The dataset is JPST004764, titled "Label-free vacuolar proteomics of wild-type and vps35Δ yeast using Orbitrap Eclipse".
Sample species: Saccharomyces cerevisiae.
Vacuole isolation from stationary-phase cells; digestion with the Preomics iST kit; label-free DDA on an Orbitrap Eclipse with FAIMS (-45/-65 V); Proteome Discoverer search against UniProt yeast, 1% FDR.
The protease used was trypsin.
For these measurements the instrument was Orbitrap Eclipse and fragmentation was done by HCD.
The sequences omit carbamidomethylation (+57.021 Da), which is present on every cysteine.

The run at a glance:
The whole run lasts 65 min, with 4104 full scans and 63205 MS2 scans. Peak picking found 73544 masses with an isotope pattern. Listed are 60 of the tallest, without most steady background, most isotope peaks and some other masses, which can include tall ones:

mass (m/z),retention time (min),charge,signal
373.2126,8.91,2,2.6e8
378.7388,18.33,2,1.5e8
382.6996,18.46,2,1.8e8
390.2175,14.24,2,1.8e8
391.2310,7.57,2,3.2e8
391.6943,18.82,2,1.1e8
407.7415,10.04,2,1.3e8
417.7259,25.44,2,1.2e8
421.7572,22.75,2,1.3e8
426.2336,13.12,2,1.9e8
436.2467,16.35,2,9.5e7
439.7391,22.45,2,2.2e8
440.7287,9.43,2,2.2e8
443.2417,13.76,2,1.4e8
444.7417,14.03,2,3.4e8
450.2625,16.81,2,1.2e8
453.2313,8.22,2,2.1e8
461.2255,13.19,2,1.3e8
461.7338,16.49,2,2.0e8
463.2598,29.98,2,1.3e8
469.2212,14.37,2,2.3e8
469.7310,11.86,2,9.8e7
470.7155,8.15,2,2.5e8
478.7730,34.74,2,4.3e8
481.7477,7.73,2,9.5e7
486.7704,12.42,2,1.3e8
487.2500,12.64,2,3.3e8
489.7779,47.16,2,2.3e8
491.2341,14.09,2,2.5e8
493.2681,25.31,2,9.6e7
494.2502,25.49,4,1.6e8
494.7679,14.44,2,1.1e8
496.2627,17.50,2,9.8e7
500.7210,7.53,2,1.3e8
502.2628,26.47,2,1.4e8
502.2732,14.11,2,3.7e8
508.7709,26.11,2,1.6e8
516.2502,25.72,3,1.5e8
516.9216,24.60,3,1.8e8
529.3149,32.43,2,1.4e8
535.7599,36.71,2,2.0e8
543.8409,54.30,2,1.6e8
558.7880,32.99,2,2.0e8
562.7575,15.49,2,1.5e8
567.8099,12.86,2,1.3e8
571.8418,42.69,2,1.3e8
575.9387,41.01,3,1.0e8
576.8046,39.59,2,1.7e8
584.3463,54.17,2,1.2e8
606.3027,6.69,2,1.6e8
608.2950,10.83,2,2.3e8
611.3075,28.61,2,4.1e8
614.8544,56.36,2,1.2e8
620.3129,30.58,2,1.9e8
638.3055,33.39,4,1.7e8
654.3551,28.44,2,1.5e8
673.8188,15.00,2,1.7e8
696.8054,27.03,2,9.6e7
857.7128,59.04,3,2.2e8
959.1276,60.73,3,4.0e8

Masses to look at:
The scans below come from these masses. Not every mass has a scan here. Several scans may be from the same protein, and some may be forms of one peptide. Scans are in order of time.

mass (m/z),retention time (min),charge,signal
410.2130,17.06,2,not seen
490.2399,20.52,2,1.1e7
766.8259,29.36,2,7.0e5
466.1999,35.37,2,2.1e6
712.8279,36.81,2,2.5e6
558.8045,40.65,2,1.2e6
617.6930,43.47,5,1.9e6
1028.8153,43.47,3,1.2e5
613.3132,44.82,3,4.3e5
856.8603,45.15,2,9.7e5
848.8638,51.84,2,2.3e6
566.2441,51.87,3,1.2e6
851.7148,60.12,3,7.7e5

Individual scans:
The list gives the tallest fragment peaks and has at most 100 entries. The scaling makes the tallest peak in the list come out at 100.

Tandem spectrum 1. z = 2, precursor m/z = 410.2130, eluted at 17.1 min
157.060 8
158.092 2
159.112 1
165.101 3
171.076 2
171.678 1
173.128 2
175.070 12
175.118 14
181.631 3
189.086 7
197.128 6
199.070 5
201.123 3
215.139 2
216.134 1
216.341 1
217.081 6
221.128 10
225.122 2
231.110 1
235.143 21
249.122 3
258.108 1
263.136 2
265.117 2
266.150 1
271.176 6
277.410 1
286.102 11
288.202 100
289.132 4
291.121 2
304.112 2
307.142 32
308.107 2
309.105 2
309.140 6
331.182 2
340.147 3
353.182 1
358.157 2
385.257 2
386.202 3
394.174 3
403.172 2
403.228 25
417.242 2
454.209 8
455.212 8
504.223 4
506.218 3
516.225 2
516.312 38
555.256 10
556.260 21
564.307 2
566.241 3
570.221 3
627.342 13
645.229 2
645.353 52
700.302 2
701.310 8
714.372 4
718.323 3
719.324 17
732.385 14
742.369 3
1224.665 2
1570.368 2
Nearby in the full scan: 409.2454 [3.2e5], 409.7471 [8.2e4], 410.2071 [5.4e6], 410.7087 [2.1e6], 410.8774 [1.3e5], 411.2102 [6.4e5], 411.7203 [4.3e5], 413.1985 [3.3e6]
Candidate: SEVTDLR, probability 0.75
Assignments:
- 158.092: y1-NH3
- 175.118: y1
- 189.086: a2
- 199.070: b2-H2O
- 217.081: b2
- 271.176: y2-NH3
- 288.202: y2
- 386.202: y3-NH3
- 403.228: y3
- 714.372: y6-H2O
- 732.385: y6

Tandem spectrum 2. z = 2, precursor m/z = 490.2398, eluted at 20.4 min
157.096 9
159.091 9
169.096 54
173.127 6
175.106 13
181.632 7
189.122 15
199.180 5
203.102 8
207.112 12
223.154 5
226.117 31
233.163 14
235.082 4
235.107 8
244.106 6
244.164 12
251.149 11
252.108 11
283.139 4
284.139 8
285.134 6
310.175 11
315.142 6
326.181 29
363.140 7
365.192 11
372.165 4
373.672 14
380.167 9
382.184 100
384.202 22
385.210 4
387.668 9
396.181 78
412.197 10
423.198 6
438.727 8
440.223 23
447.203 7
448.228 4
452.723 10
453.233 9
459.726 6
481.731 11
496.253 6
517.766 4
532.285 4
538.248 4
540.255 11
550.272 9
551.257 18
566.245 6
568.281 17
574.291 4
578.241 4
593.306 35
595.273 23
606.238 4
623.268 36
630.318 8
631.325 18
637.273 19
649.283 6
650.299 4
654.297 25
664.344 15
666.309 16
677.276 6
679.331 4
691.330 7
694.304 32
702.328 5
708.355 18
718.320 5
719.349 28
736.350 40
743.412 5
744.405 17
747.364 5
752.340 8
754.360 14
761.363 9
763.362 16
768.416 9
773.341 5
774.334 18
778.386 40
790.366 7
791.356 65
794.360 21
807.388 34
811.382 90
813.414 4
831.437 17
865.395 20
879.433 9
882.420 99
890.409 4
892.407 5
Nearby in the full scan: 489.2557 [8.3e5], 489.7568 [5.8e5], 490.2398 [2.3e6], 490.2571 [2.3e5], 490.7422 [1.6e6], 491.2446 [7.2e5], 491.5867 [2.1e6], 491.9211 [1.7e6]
Candidate: PAGWQNHIG, probability 0.99
Assignments:
- 159.091: immonium W
- 169.096: b2
- 189.122: y2
- 223.154: internal-HI-CO
- 226.117: b3
- 244.106: internal-GW
- 251.149: internal-HI
- 252.108: internal-NH
- 315.142: internal-WQ
- 326.181: y3
- 365.192: internal-NHI
- 372.165: internal-GWQ
- 380.167: internal-QNH
- 384.202: a4
- 387.668: b7-NH3^2+
- 396.181: b7^2+
- 412.197: b4
- 423.198: y4-NH3
- 440.223: y4
- 452.723: b8^2+
- 540.255: b5
- 551.257: y5-NH3
- 566.245: internal-WQNH
- 568.281: y5
- 637.273: b6-NH3
- 654.297: b6
- 754.360: y6
- 763.362: a7
- 773.341: b7-H2O
- 774.334: b7-NH3
- 791.356: b7
- 794.360: y7-NH3
- 811.382: y7
- 865.395: y8-NH3
- 882.420: y8

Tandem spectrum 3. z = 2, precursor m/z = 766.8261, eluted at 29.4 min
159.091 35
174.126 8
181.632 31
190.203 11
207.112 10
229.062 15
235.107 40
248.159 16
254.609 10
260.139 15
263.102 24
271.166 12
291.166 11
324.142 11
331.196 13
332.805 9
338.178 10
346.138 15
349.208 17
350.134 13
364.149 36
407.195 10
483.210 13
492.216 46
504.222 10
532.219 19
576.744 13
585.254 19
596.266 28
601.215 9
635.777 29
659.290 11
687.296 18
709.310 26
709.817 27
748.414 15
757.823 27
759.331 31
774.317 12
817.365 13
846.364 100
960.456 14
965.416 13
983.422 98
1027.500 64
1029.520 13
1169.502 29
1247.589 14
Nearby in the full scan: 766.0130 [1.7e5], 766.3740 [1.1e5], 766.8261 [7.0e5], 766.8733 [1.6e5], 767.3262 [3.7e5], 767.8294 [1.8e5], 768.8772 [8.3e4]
Candidate: DFTWHSYSCTTK, probability 0.99
Assignments:
- 159.091: immonium W
- 235.107: a2
- 248.159: y2
- 263.102: b2
- 324.142: internal-WH
- 331.196: y3-H2O
- 346.138: b3-H2O
- 349.208: y3
- 364.149: b3
- 483.210: y8-H2O^2+
- 492.216: y8^2+
- 532.219: b4-H2O
- 576.744: y9-NH3^2+
- 585.254: y9^2+
- 596.266: y5
- 635.777: y10^2+
- 709.310: y11^2+
- 709.817: y11^2+ 13C
- 757.823: precursor-H2O^2+
- 759.331: y6
- 774.317: b6
- 846.364: y7
- 965.416: y8-H2O
- 983.422: y8
- 1169.502: y9

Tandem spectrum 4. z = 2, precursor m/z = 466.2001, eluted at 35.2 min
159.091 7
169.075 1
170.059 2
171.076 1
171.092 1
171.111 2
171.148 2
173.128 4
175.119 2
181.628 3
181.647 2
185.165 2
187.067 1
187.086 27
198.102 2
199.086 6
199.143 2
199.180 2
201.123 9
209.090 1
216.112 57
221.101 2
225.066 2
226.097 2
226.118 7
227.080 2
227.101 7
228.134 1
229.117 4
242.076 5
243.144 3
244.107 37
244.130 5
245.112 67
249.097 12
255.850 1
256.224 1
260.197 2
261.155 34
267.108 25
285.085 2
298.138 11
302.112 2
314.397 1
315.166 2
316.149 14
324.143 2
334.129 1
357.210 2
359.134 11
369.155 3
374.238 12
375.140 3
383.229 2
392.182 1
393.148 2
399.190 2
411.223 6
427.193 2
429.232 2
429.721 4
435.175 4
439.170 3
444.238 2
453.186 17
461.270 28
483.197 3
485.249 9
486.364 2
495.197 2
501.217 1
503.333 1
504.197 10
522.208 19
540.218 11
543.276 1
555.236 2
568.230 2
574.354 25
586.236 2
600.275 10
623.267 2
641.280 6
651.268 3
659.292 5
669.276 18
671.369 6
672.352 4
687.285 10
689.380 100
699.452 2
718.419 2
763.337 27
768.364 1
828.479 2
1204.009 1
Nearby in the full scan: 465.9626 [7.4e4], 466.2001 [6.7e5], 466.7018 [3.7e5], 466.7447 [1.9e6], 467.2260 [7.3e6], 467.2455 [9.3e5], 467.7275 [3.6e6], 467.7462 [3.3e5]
Candidate: EHWSFPE, probability 0.85
Assignments:
- 159.091: immonium W
- 227.101: y2-H2O
- 245.112: y2
- 249.097: b2-H2O
- 267.108: b2
- 392.182: y3
- 435.175: b3-H2O
- 453.186: b3
- 522.208: b4-H2O
- 540.218: b4
- 659.292: a5
- 669.276: b5-H2O
- 687.285: b5

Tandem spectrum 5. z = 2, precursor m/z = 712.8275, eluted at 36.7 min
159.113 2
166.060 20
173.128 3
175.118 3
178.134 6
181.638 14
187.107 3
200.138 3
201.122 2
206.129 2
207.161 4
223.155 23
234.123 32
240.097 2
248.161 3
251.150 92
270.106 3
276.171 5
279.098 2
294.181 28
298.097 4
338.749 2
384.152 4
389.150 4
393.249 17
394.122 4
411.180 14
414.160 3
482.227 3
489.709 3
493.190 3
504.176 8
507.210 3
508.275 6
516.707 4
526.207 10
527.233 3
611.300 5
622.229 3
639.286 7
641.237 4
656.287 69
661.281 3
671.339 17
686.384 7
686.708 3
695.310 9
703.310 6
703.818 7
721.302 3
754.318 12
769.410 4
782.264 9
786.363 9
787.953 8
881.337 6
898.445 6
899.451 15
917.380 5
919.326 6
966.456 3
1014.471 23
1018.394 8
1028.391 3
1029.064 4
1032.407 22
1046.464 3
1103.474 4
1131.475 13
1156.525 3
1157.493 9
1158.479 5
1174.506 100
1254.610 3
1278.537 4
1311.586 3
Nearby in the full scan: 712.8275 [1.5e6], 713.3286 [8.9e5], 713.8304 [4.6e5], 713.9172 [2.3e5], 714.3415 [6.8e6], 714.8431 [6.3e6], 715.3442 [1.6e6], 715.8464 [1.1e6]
Candidate: LHCDIDYDVFK, probability 0.99
Assignments:
- 223.155: a2
- 251.150: b2
- 276.171: y2-H2O
- 279.098: internal-DY
- 294.181: y2
- 298.097: internal-HC
- 389.150: internal-CDI
- 393.249: y3
- 394.122: internal-DYD
- 411.180: b3
- 493.190: internal-DYDV
- 504.176: internal-CDID
- 507.210: internal-DIDY
- 508.275: y4
- 516.707: b8^2+
- 526.207: b4
- 611.300: a5
- 639.286: b5
- 656.287: y10^2+
- 671.339: y5
- 703.818: precursor-H2O^2+
- 754.318: b6
- 786.363: y6
- 899.451: y7
- 917.380: b7
- 1014.471: y8
- 1032.407: b8
- 1103.474: a9
- 1131.475: b9
- 1174.506: y9
- 1278.537: b10

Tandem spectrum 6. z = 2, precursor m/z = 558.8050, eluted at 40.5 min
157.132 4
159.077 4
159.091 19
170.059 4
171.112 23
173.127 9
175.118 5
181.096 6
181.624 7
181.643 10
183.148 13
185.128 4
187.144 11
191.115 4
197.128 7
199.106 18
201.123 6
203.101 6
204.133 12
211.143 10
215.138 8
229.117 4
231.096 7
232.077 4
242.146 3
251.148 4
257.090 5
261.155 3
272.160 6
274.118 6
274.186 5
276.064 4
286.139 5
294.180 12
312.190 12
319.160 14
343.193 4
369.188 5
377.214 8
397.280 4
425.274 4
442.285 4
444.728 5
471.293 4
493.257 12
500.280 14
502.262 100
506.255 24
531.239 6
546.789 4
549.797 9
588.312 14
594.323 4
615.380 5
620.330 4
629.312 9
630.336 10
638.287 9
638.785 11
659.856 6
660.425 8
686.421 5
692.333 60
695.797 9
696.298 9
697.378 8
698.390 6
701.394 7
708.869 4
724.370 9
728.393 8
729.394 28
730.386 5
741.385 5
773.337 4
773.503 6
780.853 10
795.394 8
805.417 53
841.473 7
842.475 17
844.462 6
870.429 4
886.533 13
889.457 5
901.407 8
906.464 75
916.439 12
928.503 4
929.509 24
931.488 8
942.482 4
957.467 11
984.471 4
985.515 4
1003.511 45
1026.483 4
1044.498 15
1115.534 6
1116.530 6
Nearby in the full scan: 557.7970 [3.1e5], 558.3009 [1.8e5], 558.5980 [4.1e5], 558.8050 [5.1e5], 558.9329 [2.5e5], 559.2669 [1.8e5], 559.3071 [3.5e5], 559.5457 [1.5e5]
Candidate: IPTLWETTR, probability 0.99
Assignments:
- 159.091: immonium W
- 171.112: internal-PT-CO
- 175.118: y1
- 181.096: internal-PT-H2O
- 183.148: a2
- 187.144: internal-TL-CO
- 197.128: internal-TL-H2O
- 199.106: internal-PT
- 203.101: internal-TT
- 211.143: b2
- 215.138: internal-TL
- 231.096: internal-ET
- 294.180: b3-H2O
- 312.190: b3
- 377.214: y3
- 397.280: a4
- 425.274: b4
- 444.728: y7-H2O^2+
- 493.257: y8-H2O^2+
- 502.262: y8^2+
- 506.255: y4
- 549.797: precursor-H2O^2+
- 692.333: y5
- 805.417: y6
- 906.464: y7
- 942.482: b8
- 1003.511: y8

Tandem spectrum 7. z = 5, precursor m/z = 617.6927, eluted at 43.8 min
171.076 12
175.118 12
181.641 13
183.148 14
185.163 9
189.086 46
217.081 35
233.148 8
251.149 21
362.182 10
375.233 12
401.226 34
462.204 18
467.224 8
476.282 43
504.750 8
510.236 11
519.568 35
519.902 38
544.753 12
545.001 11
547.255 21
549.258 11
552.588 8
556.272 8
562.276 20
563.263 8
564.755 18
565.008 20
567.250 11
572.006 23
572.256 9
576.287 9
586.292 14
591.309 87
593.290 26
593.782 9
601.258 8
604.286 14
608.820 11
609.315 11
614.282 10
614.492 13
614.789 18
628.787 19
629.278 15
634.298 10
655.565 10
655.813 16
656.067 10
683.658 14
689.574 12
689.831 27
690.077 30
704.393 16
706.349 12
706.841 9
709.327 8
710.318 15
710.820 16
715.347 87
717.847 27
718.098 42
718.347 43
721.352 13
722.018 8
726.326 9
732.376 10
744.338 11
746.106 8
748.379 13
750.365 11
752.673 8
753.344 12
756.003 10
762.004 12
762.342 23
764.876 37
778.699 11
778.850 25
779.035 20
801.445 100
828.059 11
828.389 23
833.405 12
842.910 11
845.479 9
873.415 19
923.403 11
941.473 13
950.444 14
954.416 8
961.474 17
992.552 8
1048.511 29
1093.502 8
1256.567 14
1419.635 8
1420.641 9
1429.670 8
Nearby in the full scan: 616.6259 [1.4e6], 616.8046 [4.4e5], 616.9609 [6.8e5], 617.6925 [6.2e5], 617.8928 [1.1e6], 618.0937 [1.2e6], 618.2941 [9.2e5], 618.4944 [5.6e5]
Candidate: SEIHHFGDIGYYHVPFHSCPIDTSIR, probability 0.99
Assignments:
- 175.118: y1
- 189.086: a2
- 217.081: b2
- 251.149: internal-IH
- 375.233: y3
- 401.226: y7^2+
- 462.204: b8^2+
- 467.224: b4
- 476.282: y4
- 519.568: b13^3+
- 519.902: b13^3+ 13C
- 547.255: b10^2+
- 552.588: b14^3+
- 563.263: internal-YYHV
- 576.287: a5
- 591.309: y5
- 593.290: y10^2+
- 604.286: b5
- 614.282: precursor-NH3^5+
- 628.787: b11^2+
- 683.658: y17^3+
- 704.393: y6
- 706.349: y12-H2O^2+
- 706.841: y12-NH3^2+
- 710.318: b12^2+
- 710.820: b12^2+ 13C
- 715.347: y12^2+
- 721.352: y18^3+
- 762.004: b19^3+
- 762.342: b19^3+ 13C
- 764.876: y13^2+
- 778.699: y20^3+
- 778.850: b13^2+
- 779.035: y20^3+ 13C
- 801.445: y7
- 828.389: b14^2+
- 833.405: y14^2+
- 873.415: y22^3+
- 923.403: b8
- 950.444: b16^2+
- 961.474: y8
- 1048.511: y9
- 1093.502: b10
- 1256.567: b11
- 1419.635: b12
- 1420.641: b12 13C

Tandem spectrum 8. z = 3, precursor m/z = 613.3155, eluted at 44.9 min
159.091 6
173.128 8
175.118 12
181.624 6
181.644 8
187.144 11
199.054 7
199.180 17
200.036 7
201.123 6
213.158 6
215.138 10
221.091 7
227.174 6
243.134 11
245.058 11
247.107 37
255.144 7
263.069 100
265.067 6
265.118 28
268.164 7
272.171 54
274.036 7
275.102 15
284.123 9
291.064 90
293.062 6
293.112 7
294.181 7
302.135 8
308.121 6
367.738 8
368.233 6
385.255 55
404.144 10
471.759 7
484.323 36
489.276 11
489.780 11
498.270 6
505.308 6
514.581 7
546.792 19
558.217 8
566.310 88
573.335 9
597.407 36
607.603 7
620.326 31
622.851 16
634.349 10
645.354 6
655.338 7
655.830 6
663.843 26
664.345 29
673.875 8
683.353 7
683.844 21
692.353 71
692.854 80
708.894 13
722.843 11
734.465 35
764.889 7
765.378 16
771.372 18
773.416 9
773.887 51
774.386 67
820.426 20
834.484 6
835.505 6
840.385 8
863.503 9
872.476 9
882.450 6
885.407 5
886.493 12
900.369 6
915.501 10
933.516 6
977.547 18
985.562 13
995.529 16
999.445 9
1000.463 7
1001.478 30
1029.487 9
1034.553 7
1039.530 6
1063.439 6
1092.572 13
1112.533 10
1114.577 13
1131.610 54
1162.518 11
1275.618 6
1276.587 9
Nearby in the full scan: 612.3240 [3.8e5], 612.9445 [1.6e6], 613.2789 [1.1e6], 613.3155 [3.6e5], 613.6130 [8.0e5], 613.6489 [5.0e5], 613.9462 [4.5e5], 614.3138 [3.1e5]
Candidate: EYEATIPTLWETTRK, probability 0.99
Assignments:
- 159.091: immonium W
- 265.118: a2
- 275.102: b2-H2O
- 293.112: b2
- 404.144: b3-H2O
- 505.308: y4
- 566.310: y9^2+
- 622.851: y10^2+
- 634.349: y5
- 708.894: y12^2+
- 773.416: y13^2+
- 820.426: y6
- 915.501: y7-H2O
- 933.516: y7
- 1034.553: y8
- 1114.577: y9-NH3
- 1131.610: y9

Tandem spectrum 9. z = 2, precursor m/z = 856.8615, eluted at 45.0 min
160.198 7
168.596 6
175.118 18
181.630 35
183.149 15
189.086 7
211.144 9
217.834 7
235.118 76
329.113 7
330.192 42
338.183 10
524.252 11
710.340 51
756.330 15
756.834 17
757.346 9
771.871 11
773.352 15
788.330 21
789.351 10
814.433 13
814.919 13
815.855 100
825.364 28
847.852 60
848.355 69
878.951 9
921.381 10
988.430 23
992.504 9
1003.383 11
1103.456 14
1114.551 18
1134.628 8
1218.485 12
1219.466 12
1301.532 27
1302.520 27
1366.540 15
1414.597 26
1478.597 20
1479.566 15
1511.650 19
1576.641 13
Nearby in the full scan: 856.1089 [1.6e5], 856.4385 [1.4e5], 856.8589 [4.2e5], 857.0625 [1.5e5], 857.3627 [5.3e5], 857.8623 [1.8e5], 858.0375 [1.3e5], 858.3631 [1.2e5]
Candidate: HPLM(ox)DDYDWYWR, probability 0.99
Assignments:
- 175.118: y1
- 183.149: internal-PL-CO
- 211.144: internal-PL
- 235.118: b2
- 330.192: b3-H2O
- 710.340: y4
- 756.330: y11-CH4SO^2+
- 756.834: y11-CH4SO^2+ 13C
- 788.330: y11^2+
- 825.364: y5
- 847.852: precursor-H2O^2+
- 848.355: precursor-NH3^2+
- 988.430: y6
- 1003.383: b8
- 1103.456: y7
- 1218.485: y8
- 1414.597: y10-CH4SO
- 1478.597: y10
- 1511.650: y11-CH4SO

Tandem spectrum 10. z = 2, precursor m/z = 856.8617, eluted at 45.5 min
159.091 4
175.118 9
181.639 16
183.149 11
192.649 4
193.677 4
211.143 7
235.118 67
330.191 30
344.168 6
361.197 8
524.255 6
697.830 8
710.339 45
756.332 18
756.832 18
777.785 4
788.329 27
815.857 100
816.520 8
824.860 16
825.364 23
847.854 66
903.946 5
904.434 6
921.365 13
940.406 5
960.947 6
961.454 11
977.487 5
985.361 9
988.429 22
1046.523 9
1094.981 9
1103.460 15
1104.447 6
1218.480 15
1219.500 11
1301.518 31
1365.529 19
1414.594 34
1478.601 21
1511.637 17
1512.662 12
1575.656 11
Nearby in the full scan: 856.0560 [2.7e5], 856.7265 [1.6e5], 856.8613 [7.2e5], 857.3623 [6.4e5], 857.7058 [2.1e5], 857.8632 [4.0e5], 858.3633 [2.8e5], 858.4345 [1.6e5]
The same precursor as scan 9 and at about the same time. Shared peaks include that scan's y1, y4, y5, y6, y7, y8, y10 and y11^2+.
Candidate: HPLM(ox)DDYDWYWR, probability 0.99
Assignments:
- 159.091: immonium W
- 175.118: y1
- 183.149: internal-PL-CO
- 211.143: internal-PL
- 235.118: b2
- 330.191: b3-H2O
- 344.168: y2-NH3
- 361.197: y2
- 524.255: y3
- 710.339: y4
- 756.332: y11-CH4SO^2+
- 756.832: y11-CH4SO^2+ 13C
- 788.329: y11^2+
- 824.860: precursor-CH4SO^2+
- 825.364: y5
- 847.854: precursor-H2O^2+
- 985.361: b8-H2O
- 988.429: y6
- 1103.460: y7
- 1218.480: y8
- 1301.518: y9-CH4SO
- 1365.529: y9
- 1414.594: y10-CH4SO
- 1478.601: y10
- 1575.656: y11

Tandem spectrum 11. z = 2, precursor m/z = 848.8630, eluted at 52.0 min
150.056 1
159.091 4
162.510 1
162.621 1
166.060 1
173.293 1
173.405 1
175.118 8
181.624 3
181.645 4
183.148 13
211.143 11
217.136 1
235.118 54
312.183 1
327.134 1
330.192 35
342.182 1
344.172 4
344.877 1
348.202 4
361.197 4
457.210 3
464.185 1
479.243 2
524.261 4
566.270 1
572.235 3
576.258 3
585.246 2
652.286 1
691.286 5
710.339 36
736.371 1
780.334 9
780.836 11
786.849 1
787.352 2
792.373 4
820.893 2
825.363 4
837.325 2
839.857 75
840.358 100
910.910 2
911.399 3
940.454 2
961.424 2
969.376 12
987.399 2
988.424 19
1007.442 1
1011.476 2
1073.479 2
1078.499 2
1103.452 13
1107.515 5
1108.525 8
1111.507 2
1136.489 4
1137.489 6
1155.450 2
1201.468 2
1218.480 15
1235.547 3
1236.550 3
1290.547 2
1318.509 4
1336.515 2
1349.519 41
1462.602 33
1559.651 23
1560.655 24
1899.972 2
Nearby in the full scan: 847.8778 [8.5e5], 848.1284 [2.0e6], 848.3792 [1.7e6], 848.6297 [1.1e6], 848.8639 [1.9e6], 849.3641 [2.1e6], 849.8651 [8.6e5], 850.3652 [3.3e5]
Against scan 9, this peptide measures about 16.00 Da lighter. Shared peaks include scan 9's b2, y1, y4, y5, y6, y7 and y8. Moved by the same mass, divided by the ion's charge: that scan's y10 to 1462.602, y11^2+ to 780.334.
Candidate: HPLMDDYDWYWR, probability 0.99
Assignments:
- 159.091: immonium W
- 175.118: y1
- 183.148: internal-PL-CO
- 211.143: internal-PL
- 235.118: b2
- 330.192: b3-H2O
- 342.182: internal-PLM
- 344.172: y2-NH3
- 348.202: b3
- 361.197: y2
- 457.210: internal-PLMD
- 479.243: b4
- 524.261: y3
- 572.235: internal-PLMDD
- 576.258: b5-H2O
- 691.286: b6-H2O
- 710.339: y4
- 780.334: y11^2+
- 780.836: y11^2+ 13C
- 825.363: y5
- 839.857: precursor-H2O^2+
- 840.358: precursor-NH3^2+
- 969.376: b8-H2O
- 988.424: y6
- 1103.452: y7
- 1155.450: b9-H2O
- 1218.480: y8
- 1318.509: b10-H2O
- 1336.515: b10
- 1349.519: y9
- 1462.602: y10
- 1559.651: y11
- 1560.655: y11 13C

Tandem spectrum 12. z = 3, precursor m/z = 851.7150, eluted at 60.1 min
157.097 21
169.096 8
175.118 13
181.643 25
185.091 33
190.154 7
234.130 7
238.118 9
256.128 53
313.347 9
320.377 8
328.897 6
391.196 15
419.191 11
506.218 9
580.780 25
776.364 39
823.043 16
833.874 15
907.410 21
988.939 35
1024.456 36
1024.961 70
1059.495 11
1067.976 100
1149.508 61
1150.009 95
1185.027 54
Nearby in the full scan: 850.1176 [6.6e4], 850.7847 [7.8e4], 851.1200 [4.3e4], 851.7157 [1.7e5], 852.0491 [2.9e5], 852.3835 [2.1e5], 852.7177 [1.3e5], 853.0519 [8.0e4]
Candidate: SPAYSAYFDYLDREGGFFYER, probability 0.99
Assignments:
- 157.097: a2
- 169.096: internal-PA
- 175.118: y1
- 185.091: b2
- 238.118: b3-H2O
- 256.128: b3
- 391.196: a4
- 419.191: b4
- 506.218: b5
- 580.780: y9^2+
- 776.364: y12^2+
- 833.874: y13^2+
- 907.410: y14^2+
- 988.939: y15^2+
- 1024.456: y16^2+
- 1024.961: y16^2+ 13C
- 1067.976: y17^2+
- 1149.508: y18^2+
- 1150.009: y18^2+ 13C
- 1185.027: y19^2+

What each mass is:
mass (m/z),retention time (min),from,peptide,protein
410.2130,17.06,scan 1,SEVTDLR (uncertain),-
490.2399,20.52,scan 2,PAGWQNHIG,KTR1
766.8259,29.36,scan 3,DFTWHSYSCTTK,KTR1
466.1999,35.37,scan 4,EHWSFPE,KTR1
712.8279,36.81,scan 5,LHCDIDYDVFK,KTR1
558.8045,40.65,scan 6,IPTLWETTR,KTR1
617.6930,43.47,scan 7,SEIHHFGDIGYYHVPFHSCPIDTSIR,KTR1
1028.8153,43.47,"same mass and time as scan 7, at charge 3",SEIHHFGDIGYYHVPFHSCPIDTSIR,KTR1
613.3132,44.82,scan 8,EYEATIPTLWETTRK,KTR1
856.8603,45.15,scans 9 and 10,HPLM(ox)DDYDWYWR,KTR1
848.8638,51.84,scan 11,HPLMDDYDWYWR,KTR1
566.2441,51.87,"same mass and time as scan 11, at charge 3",HPLMDDYDWYWR,KTR1
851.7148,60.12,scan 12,SPAYSAYFDYLDREGGFFYER,KTR1

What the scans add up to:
- Scans 2, 3, 4, 5, 6, 7, 8, 9, 10, 11 and 12: 9 peptides of Alpha-1,2 mannosyltransferase KTR1 (KTR1, P27810). These scans cover residues 138-144, 185-196, 203-213, 230-244, 289-309, 327-352, 364-375 and 385-393 of its 393 residues.